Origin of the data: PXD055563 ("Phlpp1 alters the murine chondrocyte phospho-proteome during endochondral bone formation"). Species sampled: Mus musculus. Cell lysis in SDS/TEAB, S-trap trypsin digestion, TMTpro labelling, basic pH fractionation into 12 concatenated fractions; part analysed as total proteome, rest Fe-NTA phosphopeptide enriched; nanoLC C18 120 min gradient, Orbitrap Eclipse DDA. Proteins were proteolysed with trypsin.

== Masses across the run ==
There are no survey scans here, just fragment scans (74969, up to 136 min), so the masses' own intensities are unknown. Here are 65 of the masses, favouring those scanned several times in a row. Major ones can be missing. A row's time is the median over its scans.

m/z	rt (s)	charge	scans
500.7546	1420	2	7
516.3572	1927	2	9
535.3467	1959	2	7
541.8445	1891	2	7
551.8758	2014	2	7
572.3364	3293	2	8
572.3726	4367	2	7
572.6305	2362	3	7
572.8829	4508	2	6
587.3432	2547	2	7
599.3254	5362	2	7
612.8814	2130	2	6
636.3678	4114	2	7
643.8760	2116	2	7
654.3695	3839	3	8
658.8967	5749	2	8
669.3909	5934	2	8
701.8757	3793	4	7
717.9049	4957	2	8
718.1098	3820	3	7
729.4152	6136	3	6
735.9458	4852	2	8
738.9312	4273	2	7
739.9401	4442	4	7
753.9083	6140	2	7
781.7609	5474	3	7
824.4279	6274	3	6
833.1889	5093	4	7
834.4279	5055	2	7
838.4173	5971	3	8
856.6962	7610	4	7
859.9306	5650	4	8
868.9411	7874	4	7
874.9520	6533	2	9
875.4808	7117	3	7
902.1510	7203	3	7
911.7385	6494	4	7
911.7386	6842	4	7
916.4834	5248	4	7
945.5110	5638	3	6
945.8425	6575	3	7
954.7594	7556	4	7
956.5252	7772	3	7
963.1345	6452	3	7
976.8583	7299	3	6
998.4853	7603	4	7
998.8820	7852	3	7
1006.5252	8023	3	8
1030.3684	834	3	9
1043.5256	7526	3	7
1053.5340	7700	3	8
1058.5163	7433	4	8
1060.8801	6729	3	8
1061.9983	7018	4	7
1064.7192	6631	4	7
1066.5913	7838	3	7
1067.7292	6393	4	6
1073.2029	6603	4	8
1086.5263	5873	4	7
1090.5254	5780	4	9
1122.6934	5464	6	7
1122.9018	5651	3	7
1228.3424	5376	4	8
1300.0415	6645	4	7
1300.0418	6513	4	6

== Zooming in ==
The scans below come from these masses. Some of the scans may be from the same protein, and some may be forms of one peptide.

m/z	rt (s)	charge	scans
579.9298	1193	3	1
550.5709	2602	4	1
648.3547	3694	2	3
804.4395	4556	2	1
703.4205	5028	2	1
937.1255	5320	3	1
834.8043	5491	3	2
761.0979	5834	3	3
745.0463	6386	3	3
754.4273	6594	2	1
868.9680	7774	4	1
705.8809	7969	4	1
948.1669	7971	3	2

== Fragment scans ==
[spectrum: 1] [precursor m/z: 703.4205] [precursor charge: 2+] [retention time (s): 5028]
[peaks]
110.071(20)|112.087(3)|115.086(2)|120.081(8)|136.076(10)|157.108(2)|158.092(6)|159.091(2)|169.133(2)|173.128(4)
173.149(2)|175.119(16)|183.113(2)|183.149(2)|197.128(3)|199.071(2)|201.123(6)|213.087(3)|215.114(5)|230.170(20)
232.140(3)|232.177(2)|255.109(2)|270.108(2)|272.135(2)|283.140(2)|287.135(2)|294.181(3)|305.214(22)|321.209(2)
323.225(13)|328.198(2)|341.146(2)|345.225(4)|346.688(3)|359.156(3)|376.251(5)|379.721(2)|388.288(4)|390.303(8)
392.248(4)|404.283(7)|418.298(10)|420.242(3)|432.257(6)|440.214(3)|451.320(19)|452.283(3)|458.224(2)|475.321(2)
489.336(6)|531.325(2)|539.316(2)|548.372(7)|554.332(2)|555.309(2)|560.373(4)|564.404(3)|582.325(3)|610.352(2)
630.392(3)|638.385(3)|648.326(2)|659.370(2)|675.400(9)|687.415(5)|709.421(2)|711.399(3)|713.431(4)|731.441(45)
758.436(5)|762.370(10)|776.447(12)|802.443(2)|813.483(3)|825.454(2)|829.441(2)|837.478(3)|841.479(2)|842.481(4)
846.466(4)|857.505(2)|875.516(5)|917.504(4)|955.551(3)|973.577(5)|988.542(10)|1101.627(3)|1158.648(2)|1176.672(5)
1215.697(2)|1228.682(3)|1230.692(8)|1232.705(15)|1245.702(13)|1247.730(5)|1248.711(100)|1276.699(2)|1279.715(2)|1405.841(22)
Best candidate: [TMTpro]-LAADTVVSLGR
Confidence in the match: 0.99
Source protein: Pentraxin-related protein PTX3 (Ptx3, P48759)
Assignments:
731.441: y7
1405.841: precursor
305.214: whole tag
175.119: y1
776.447: b5
418.298: b1
988.542: y10
675.400: b4
390.303: a1
489.336: b2
158.092: y1-NH3
432.257: y4
875.516: b6
215.114: y2-NH3
758.436: b5-H2O
713.431: y7-H2O
345.225: y3
917.504: y9
846.466: y8
560.373: b3
359.156: int AADT
232.140: y2
112.087: immonium R-NH3
630.392: y6
328.198: y3-NH3
857.505: b6-H2O
531.325: y5
157.108: y1-H2O
829.441: y8-NH3

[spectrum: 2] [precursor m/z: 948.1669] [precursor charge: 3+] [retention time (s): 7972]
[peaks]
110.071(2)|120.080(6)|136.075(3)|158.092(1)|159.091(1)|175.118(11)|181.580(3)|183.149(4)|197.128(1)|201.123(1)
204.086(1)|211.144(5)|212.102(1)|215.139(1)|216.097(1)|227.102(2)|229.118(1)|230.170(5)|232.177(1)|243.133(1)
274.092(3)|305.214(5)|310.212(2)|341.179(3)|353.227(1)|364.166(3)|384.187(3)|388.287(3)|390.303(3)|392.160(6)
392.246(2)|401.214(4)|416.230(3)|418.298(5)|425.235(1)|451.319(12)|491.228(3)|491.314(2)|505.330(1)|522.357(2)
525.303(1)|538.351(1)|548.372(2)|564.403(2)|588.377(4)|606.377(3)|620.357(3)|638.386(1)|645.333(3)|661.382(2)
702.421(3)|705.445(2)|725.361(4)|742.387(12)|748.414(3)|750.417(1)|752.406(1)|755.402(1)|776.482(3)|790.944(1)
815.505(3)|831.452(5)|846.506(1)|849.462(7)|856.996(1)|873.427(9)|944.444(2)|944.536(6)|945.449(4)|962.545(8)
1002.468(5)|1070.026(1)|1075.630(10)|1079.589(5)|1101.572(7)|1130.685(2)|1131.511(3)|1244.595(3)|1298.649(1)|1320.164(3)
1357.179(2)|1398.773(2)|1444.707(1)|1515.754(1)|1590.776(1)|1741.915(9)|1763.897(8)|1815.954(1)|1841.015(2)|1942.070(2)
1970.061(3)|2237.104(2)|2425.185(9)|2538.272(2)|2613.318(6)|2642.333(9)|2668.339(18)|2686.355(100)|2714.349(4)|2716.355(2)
Best candidate: [TMTpro]-LSTVASTDILATVLEEMPPFPER, carrying a sodium ion in place of a proton (+21.982 Da) at an undetermined site
Confidence in the match: 0.90
Source protein: AP-2 complex subunit alpha-2 (Ap2a2, P17427)
Assignments:
742.387: y6
175.118: y1
2425.185: y22
1741.915: y15
873.427: y7
1101.572: b8
120.080: immonium F
1002.468: y8
305.214: whole tag
418.298: b1
725.361: y6-NH3
401.214: y3
384.187: y3-NH3
776.482: b5
1131.511: y9
645.333: y5
1970.061: b16
390.303: a1
606.377: b3
1244.595: y10
1841.015: b15
2237.104: y20
705.445: b4
1398.773: b11
1942.070: a16
1515.754: y13
505.330: b2
158.092: y1-NH3
1444.707: y12

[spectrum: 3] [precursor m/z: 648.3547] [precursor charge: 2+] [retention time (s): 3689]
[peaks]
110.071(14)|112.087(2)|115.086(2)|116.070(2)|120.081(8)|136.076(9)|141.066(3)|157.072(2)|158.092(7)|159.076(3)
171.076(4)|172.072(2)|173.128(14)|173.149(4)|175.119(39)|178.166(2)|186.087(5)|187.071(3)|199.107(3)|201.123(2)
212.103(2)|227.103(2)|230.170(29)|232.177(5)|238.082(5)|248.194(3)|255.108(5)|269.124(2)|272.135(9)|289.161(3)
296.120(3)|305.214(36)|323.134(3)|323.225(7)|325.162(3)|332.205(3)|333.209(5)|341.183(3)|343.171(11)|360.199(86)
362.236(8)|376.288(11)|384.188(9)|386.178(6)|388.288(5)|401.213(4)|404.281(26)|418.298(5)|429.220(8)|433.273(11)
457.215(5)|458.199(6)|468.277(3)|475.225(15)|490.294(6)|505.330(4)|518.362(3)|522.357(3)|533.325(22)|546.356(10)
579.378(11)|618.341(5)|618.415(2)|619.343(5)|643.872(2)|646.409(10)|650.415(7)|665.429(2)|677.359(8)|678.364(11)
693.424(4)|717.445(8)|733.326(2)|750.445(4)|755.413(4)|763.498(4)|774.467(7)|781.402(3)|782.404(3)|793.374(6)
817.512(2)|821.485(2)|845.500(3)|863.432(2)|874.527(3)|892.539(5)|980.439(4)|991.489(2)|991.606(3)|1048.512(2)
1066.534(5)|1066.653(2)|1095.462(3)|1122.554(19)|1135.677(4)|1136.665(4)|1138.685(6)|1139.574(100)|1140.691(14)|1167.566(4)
Best candidate: [TMTpro]-GALFGAN[Deamidated]ANR
Confidence in the match: 0.99
Source protein: V-type proton ATPase subunit E 1 (Atp6v1e1, P50518)
Assignments:
360.199: y3
175.119: y1
305.214: whole tag
475.225: y4
343.171: y3-NH3
433.273: b2
546.356: b3
272.135: y2-NH3
362.236: b1
120.081: immonium F
158.092: y1-NH3
458.199: y4-NH3
457.215: y4-H2O
693.424: b4
750.445: b5
518.362: a3
289.161: y2
112.087: immonium R-NH3
821.485: b6
733.326: y7-NH3
665.429: a4
863.432: y8

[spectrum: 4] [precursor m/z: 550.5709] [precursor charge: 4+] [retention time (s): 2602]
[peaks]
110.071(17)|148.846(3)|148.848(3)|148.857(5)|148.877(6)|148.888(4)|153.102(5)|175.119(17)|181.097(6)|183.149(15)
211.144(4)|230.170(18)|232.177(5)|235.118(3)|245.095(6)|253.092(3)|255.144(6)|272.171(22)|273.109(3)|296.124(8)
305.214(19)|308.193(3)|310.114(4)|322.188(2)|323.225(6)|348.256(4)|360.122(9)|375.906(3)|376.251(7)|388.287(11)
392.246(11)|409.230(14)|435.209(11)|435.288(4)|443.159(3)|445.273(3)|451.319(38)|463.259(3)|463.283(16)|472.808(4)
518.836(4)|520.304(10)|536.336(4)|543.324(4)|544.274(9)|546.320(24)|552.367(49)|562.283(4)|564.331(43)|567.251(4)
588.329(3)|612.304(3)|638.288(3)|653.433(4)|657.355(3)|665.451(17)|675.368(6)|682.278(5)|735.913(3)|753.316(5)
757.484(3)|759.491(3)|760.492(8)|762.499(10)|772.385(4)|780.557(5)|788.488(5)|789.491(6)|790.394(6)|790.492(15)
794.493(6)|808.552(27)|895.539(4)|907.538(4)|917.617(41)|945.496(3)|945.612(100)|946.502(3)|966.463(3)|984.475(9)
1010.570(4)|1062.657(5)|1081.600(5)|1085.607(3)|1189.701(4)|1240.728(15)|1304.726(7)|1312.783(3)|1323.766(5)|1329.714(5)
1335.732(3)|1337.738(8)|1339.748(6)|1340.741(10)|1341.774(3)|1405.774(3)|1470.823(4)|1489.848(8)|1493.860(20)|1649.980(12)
Best candidate: [TMTpro]-AK[TMTpro]HPM[Oxidation]DTEITK[TMTpro]
Confidence in the match: 0.99
Source protein: AP-2 complex subunit alpha-2 (Ap2a2, P17427)
Assignments:
945.612: b3
552.367: y2
917.617: a3
451.319: y1
808.552: b2
305.214: whole tag
110.071: immonium H
665.451: y3
1240.728: b6-CH4SO
360.122: int PM[Oxidation]D
376.251: b1
1304.726: b6
794.493: y4
780.557: a2
1189.701: b5
348.256: a1
1010.570: y6
1470.823: b8-CH4SO
895.539: y5
1405.774: b7
1341.774: b7-CH4SO

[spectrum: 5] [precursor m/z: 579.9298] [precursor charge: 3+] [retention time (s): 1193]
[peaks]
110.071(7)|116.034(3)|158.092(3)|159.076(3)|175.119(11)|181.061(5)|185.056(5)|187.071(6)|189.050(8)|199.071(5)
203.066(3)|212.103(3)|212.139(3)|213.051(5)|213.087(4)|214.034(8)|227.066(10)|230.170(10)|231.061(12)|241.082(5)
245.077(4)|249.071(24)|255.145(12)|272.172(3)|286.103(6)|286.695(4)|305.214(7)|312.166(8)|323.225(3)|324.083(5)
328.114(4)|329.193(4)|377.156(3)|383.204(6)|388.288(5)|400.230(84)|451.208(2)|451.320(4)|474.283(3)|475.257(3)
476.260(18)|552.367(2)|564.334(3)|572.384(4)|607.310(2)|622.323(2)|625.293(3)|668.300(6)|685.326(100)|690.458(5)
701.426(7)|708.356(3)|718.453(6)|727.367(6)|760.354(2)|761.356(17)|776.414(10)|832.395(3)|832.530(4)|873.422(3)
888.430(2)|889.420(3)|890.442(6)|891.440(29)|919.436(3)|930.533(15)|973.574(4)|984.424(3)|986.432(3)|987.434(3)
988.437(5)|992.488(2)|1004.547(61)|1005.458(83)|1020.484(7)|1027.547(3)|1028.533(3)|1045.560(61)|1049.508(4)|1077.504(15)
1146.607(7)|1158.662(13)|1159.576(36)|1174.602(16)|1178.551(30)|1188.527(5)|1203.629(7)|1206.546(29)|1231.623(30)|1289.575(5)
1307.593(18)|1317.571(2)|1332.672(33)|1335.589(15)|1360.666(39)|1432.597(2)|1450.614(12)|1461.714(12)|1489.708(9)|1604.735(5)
Best candidate: K[TMTpro]REPDDEGEEDD
Confidence in the match: 0.90
Source protein: Acidic leucine-rich nuclear phosphoprotein 32 family member A (Anp32a, O35381)
Assignments:
1045.560: b6
1360.666: b9
1332.672: a9
1231.623: b8
249.071: y2
1174.602: b7
930.533: b5
231.061: y2-H2O
1461.714: a10
1489.708: b10
701.426: b3-NH3
1146.607: a7
305.214: whole tag
1203.629: a8
383.204: int REP
718.453: b3
690.458: a3
1604.735: b11
328.114: int PDD
286.695: b2-NH3++
572.384: b2-NH3
116.034: y1-H2O
1027.547: b6-H2O
1028.533: b6-NH3
607.310: b8-H2O++

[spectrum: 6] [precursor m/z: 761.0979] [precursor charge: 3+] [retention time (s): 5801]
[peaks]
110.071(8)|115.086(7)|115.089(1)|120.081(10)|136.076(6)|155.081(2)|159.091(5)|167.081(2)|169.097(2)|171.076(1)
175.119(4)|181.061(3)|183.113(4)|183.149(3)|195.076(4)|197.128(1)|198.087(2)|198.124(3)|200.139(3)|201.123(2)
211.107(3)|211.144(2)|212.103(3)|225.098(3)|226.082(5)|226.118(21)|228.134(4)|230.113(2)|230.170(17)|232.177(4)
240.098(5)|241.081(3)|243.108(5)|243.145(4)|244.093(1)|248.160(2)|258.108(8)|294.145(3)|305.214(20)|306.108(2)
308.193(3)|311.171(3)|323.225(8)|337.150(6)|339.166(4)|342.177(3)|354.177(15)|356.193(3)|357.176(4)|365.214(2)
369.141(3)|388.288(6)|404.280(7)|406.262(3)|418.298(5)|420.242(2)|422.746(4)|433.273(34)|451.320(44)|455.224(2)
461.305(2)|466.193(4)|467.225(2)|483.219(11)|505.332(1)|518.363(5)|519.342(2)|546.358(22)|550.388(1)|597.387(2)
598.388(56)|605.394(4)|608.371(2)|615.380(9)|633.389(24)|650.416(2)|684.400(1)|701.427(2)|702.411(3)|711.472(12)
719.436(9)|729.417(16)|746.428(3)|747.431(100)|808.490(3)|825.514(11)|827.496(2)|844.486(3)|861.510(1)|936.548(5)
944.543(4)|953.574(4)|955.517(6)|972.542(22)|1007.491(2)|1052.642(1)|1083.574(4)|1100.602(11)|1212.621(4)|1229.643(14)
Best candidate: [TMTpro]-QLSNPQQEVQNIFK[TMTpro]
Confidence in the match: 0.99
Source protein: AP-2 complex subunit alpha-2 (Ap2a2, P17427)
Assignments:
747.431: b4
598.388: y2
451.320: y1
433.273: b1
633.389: b3
972.542: b6
546.358: b2
226.118: int PQ
305.214: whole tag
729.417: b4-H2O
354.177: int PQQ
1229.643: b8
711.472: y3
825.514: y4
483.219: int PQQE
1100.602: b7
120.081: immonium F
615.380: b3-H2O
719.436: a4
258.108: int QE
955.517: b6-NH3
240.098: int QE-H2O
936.548: y5-NH3
518.363: a2
243.108: int QN
1083.574: b7-NH3
228.134: int VQ
1212.621: b8-NH3
183.113: int LS-H2O
605.394: a3
339.166: int QEV-H2O
357.176: int QEV
944.543: a6
953.574: y5
342.177: int VQN
212.103: int NP
356.193: int QNI
844.486: b5
808.490: y4-NH3
200.139: int VQ-CO
198.124: int PQ-CO
230.113: int QE-CO
201.123: int LS
1052.642: y6

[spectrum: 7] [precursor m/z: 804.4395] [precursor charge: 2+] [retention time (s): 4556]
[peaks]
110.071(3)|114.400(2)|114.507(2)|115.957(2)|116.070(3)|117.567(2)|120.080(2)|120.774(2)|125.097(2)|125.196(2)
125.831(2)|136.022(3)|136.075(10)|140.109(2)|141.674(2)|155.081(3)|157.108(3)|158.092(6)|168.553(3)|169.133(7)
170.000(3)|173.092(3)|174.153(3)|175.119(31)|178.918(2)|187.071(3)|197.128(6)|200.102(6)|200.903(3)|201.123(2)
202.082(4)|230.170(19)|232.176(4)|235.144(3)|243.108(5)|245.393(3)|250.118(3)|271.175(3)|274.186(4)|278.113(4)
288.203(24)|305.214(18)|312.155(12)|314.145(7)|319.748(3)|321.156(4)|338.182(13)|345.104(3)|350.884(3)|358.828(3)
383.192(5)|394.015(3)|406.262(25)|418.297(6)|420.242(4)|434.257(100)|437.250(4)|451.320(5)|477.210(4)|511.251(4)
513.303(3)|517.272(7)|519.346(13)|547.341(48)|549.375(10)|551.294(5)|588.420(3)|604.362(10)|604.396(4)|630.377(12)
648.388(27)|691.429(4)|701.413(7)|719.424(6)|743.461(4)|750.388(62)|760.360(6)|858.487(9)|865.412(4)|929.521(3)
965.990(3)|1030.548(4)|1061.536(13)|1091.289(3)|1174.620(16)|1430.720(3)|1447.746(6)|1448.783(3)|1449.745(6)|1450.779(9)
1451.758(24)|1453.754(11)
Best candidate: [TMTpro]-ELPVN[Deamidated]AQNYVR
Confidence in the match: 0.99
Source protein: Adenylosuccinate synthetase isozyme 2 (Adss2, P46664)
Assignments:
434.257: b1
750.388: y6
547.341: b2
175.119: y1
406.262: a1
305.214: whole tag
1174.620: y10
519.346: a2
1061.536: y9
312.155: int PVN[Deamidated]
136.075: immonium Y
858.487: b5
169.133: int PV-CO
314.145: int AQN
200.102: int AQ
197.128: int PV
158.092: y1-NH3
383.192: int PVN[Deamidated]A
551.294: y4
243.108: int QN
743.461: b4
865.412: y7
274.186: y2
477.210: int AQNY
278.113: int NY
437.250: y3
511.251: int PVN[Deamidated]AQ
929.521: b6
187.071: int N[Deamidated]A
250.118: int NY-CO
157.108: y1-H2O

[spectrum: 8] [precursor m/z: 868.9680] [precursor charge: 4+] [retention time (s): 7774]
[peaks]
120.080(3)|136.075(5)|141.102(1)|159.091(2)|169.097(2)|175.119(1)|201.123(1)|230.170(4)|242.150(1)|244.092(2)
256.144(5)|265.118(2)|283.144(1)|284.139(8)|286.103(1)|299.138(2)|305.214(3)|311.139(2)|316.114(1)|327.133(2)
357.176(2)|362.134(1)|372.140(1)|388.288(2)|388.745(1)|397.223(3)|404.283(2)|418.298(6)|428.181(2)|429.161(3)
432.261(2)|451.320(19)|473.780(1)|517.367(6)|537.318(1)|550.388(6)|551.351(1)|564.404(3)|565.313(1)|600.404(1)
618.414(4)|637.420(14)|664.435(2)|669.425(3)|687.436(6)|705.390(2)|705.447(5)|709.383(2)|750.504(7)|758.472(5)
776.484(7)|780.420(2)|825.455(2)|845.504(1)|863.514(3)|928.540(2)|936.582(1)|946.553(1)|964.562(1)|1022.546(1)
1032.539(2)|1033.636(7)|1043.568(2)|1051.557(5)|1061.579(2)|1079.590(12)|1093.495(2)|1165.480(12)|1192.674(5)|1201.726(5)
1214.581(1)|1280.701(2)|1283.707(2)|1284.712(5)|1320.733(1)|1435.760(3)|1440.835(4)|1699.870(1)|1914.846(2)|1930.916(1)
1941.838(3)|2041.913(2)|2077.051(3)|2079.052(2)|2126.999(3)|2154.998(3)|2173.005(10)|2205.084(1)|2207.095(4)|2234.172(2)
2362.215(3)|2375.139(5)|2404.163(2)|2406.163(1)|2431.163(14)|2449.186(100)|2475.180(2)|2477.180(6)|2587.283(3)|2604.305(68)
Best candidate: [TMTpro]-IVTSASTDLQDYTYYFVPAPWLSVK[TMTpro]
Confidence in the match: 0.99
Source protein: AP-2 complex subunit alpha-2 (Ap2a2, P17427)
Assignments:
451.320: y1
637.420: y3
1079.590: b8
1033.636: y6
776.484: b5
750.504: y4
550.388: y2
418.298: b1
517.367: b2
687.436: b4-H2O
136.075: immonium Y
1192.674: b9
1201.726: y8
758.472: b5-H2O
705.447: b4
618.414: b3
305.214: whole tag
863.514: b6
1435.760: b11
120.080: immonium F
397.223: int PWL
357.176: int DLQ
1061.579: b8-H2O
428.181: int YTY
159.091: immonium W
1320.733: b10
845.504: b6-H2O
964.562: b7
1699.870: b13
936.582: y5
946.553: b7-H2O
600.404: b3-H2O
565.313: int PAPWL

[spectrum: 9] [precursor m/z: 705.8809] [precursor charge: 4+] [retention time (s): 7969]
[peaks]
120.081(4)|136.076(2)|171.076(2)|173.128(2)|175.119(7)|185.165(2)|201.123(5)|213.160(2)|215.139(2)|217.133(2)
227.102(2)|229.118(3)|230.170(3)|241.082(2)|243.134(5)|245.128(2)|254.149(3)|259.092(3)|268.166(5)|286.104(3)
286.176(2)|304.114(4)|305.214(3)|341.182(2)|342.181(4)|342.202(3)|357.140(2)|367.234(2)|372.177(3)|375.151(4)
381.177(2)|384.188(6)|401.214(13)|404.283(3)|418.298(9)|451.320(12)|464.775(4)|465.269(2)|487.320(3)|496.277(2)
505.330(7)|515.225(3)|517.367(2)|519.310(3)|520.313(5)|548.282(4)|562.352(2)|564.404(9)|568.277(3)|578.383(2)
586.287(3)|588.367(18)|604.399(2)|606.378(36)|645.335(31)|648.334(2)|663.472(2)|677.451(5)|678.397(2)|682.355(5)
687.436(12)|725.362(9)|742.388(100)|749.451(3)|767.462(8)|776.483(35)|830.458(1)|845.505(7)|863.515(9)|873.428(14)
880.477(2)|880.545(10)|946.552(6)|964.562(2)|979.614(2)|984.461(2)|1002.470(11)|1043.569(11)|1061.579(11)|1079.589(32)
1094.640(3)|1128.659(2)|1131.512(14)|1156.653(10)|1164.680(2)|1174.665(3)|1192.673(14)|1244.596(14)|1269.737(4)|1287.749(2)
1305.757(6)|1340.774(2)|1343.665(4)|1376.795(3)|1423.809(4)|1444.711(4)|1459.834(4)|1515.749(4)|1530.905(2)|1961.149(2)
Against scan 2, the neutral mass is about 21.98 Da lighter. Recurring here: that scan's y5, y6, y7, y8, y9, y10, y12 and y13. Moved by the same mass: scan 2's b8 to 1079.589, b11 to 1376.795.
Best candidate: [TMTpro]-LSTVASTDILATVLEEMPPFPER
Confidence in the match: 0.99
Source protein: AP-2 complex subunit alpha-2 (Ap2a2, P17427)
Assignments:
742.388: y6
606.378: b3
776.483: b5
1079.589: b8
645.335: y5
588.367: b3-H2O
873.428: y7
1244.596: y10
1131.512: y9
1192.673: b9
401.214: y3
687.436: b4-H2O
1002.470: y8
1061.579: b8-H2O
863.515: b6
725.362: y6-NH3
418.298: b1
505.330: b2
845.505: b6-H2O
175.119: y1
384.188: y3-NH3
946.552: b7-H2O
1305.757: b10
268.166: int LAT-H2O
243.134: int LE
201.123: int TV
120.081: immonium F
342.181: int PPF
304.114: int STD
1444.711: y12
548.282: y4
1459.834: b12-H2O
1515.749: y13
1343.665: y11
375.151: int ASTD
286.104: int STD-H2O
372.177: int LEE
305.214: whole tag
259.092: int EE
1174.665: b9-H2O
568.277: int PPFPE
487.320: b2-H2O
1376.795: b11
229.118: int DI
342.202: int DIL
578.383: a3
217.133: int PF-CO
173.128: int TV-CO
215.139: int LE-CO
213.160: int VL
245.128: int PF
984.461: y8-H2O
241.082: int EE-H2O
964.562: b7
286.176: int LAT
227.102: int PE
1287.749: b10-H2O
1164.680: a9
185.165: int VL-CO

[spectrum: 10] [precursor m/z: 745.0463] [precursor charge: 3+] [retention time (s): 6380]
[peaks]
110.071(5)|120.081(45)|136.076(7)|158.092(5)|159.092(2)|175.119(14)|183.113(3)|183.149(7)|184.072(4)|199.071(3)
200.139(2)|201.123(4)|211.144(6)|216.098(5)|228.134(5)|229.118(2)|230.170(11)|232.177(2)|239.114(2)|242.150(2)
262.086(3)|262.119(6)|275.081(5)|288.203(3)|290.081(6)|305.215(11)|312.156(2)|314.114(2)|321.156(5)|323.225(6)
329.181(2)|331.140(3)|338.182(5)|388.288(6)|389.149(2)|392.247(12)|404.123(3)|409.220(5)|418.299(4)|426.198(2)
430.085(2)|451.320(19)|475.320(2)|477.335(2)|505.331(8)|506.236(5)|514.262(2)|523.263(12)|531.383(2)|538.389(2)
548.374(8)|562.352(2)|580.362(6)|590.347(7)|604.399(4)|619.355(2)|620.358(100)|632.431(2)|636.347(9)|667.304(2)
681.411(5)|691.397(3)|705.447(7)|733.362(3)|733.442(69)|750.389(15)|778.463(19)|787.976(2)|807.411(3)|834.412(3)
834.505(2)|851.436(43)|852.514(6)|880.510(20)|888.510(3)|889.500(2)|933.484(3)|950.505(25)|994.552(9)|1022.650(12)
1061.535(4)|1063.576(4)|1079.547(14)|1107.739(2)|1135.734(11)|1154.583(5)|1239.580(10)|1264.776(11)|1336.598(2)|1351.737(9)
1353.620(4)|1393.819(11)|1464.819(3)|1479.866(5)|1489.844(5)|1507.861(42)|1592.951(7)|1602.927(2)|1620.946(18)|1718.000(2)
Best candidate: [TMTpro]-SLDLFNC[Carbamidomethyl]EVTNLNAYR
Confidence in the match: 0.99
Source protein: Acidic leucine-rich nuclear phosphoprotein 32 family member A (Anp32a, O35381)
Assignments:
620.358: b3
733.442: b4
120.081: immonium F
851.436: y7
950.505: y8
880.510: b5
750.389: y6
175.119: y1
1079.547: y9
392.247: b1
523.263: y4
305.215: whole tag
1239.580: y10
636.347: y5
994.552: b6
505.331: b2
705.447: a4
136.076: immonium Y
852.514: a5
290.081: int C[Carbamidomethyl]E
262.119: int FN
321.156: y2-NH3
506.236: y4-NH3
338.182: y2
216.098: int TN
1154.583: b7
409.220: y3
275.081: int NC[Carbamidomethyl]
158.092: y1-NH3
228.134: int NL
1353.620: y11
1061.535: y9-H2O
201.123: int VT
733.362: y6-NH3
834.412: y7-NH3
404.123: int NC[Carbamidomethyl]E
183.113: int VT-H2O
933.484: y8-NH3
262.086: int C[Carbamidomethyl]E-CO
200.139: int NL-CO
329.181: int TNL
229.118: int LD
1336.598: y11-NH3
477.335: a2
389.149: int C[Carbamidomethyl]EV

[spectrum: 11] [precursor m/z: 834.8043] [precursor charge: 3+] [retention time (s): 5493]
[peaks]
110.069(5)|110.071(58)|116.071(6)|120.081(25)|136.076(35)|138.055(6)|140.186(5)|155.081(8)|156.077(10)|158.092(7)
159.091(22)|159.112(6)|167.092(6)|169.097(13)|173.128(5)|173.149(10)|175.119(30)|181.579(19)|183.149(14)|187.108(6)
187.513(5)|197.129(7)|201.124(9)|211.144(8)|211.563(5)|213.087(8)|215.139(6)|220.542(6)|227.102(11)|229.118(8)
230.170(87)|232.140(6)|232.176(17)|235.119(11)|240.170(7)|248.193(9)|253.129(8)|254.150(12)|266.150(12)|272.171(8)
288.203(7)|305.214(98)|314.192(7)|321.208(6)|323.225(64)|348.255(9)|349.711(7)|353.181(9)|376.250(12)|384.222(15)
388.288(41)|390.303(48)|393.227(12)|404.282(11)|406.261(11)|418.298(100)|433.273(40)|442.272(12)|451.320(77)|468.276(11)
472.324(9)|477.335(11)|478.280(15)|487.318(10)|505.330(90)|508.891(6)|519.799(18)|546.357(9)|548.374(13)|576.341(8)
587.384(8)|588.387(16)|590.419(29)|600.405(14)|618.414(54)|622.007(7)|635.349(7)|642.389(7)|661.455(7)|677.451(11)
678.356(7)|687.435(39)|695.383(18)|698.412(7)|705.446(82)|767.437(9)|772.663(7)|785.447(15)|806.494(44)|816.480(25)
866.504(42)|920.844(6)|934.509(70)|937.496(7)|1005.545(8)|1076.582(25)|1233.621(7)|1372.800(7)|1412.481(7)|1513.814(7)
Best candidate: [TMTpro]-QPPASVATLASVAAPAAPPASAPR
Confidence in the match: 0.90
Source protein: Splicing factor, arginine/serine-rich 19 (Scaf1, Q5U4C3)
Assignments:
305.214: whole tag
934.509: y10
866.504: b6-H2O
433.273: b1
175.119: y1
1076.582: y12
695.383: y7
785.447: b5
767.437: b5-H2O
272.171: y2
1005.545: y11
678.356: y7-NH3
158.092: y1-NH3
698.412: b4

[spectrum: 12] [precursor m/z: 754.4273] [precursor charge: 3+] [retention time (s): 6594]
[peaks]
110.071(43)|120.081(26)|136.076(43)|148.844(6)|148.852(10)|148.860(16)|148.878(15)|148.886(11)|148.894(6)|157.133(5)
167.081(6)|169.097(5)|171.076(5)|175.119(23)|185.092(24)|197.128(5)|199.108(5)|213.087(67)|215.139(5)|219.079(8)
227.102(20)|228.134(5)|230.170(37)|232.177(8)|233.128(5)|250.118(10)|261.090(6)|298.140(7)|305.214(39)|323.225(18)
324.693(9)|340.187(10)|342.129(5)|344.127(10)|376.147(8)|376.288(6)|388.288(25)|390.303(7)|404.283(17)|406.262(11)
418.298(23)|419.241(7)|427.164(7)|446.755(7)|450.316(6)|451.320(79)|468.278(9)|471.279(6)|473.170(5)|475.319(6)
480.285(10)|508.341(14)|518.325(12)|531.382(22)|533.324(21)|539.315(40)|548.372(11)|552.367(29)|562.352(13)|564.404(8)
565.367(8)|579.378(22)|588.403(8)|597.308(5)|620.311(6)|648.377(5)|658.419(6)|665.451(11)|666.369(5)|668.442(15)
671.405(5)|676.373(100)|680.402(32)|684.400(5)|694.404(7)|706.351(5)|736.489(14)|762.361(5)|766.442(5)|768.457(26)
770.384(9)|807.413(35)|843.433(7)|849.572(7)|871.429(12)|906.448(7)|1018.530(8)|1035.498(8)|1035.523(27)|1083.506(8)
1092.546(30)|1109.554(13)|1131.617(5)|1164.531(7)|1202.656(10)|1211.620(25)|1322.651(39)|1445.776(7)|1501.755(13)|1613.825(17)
Best candidate: [TMTpro]-YAHMIN[Deamidated]GFTALALTK[TMTpro] at M+1
Confidence in the match: 0.90
Source protein: Adenylosuccinate synthetase isozyme 2 (Adss2, P46664)
Assignments:
676.373: b3
451.320: y1
136.076: immonium Y
110.071: immonium H
539.315: b2
305.214: whole tag
1322.651: b9-H2O
807.413: b4
1092.546: b7
552.367: y2
1035.523: b6
120.081: immonium F
736.489: y4
665.451: y3
468.278: b1
849.572: y5
620.311: b8++
648.377: a3
706.351: b10++

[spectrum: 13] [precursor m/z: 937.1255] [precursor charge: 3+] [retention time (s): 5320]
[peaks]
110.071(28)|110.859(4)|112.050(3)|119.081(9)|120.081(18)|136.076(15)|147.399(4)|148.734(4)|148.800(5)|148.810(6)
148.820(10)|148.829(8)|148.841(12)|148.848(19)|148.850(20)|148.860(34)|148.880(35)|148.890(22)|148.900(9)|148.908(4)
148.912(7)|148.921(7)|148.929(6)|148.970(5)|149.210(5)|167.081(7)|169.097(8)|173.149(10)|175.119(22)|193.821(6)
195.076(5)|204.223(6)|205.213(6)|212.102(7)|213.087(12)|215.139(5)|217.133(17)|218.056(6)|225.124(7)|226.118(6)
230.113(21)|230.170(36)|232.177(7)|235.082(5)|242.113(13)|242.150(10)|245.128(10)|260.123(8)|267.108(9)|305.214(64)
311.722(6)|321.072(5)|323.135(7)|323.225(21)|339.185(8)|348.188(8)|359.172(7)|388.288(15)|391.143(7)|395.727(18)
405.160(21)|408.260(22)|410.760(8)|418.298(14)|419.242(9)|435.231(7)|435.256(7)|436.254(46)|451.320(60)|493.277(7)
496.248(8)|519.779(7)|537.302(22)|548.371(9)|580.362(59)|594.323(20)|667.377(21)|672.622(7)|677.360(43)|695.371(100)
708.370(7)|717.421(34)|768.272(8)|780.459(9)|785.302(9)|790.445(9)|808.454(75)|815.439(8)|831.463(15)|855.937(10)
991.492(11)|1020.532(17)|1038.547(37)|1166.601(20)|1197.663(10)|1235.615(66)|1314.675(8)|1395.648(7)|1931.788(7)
Best candidate: [TMTpro]-MTGTLETQFTC[Carbamidomethyl]PFC[Carbamidomethyl]NHEK[TMTpro]
Confidence in the match: 0.99
Source protein: Transcription elongation factor 1 homolog (Elof1, P60003)
Assignments:
695.371: b4
808.454: b5
1235.615: y7
305.214: whole tag
451.320: y1
580.362: y2
436.254: b1
677.360: b4-H2O
1038.547: b7
717.421: y3
110.071: immonium H
537.302: b2
408.260: a1
230.113: int TQ
405.160: int C[Carbamidomethyl]PF
667.377: a4
594.323: b3
1166.601: b8
120.081: immonium F
1020.532: b7-H2O
217.133: int PF-CO
831.463: y4
242.113: int TGT-H2O
991.492: y5
245.128: int PF
790.445: b5-H2O
785.302: int PFC[Carbamidomethyl]NHE
267.108: int HE
780.459: a5
260.123: int TGT
496.248: y5++
212.102: int TQ-H2O
1395.648: y8
215.139: int TL

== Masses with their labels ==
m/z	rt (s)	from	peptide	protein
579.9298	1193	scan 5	K[TMTpro]REPDDEGEEDD	Anp32a
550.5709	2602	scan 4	[TMTpro]-AK[TMTpro]HPM[Oxidation]DTEITK[TMTpro]	Ap2a2
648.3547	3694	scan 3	[TMTpro]-GALFGAN[Deamidated]ANR	Atp6v1e1
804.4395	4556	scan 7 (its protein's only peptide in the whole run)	[TMTpro]-ELPVN[Deamidated]AQNYVR	Adss2 (rests on one peptide)
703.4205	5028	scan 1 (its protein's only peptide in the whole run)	[TMTpro]-LAADTVVSLGR	Ptx3 (rests on one peptide)
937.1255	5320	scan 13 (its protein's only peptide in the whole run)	[TMTpro]-MTGTLETQFTC[Carbamidomethyl]PFC[Carbamidomethyl]NHEK[TMTpro]	Elof1 (rests on one peptide)
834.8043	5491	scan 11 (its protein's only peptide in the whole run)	[TMTpro]-QPPASVATLASVAAPAAPPASAPR	Scaf1 (rests on one peptide)
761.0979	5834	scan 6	[TMTpro]-QLSNPQQEVQNIFK[TMTpro]	Ap2a2
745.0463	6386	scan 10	[TMTpro]-SLDLFNC[Carbamidomethyl]EVTNLNAYR	Anp32a
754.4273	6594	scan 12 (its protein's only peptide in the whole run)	[TMTpro]-YAHMIN[Deamidated]GFTALALTK[TMTpro] at M+1	Adss2 (rests on one peptide)
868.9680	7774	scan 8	[TMTpro]-IVTSASTDLQDYTYYFVPAPWLSVK[TMTpro]	Ap2a2
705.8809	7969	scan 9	[TMTpro]-LSTVASTDILATVLEEMPPFPER	Ap2a2
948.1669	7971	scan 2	[TMTpro]-LSTVASTDILATVLEEMPPFPER plus a sodium ion in place of a proton (+21.982 Da), site not determined	Ap2a2

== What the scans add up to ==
- Scans 2, 4, 6, 8 and 9: 4 peptides of AP-2 complex subunit alpha-2 (Ap2a2, P17427). These scans cover residues 236-260, 585-607 and 842-866 of its 938 residues.
- Scans 5 and 10: 2 peptides of Acidic leucine-rich nuclear phosphoprotein 32 family member A (Anp32a, O35381). These scans cover residues 117-132 and 236-247 of its 247 residues.
- Scans 7 and 12: 2 peptides of Adenylosuccinate synthetase isozyme 2 (Adss2, P46664). These scans cover residues 348-362 and 420-430 of its 456 residues.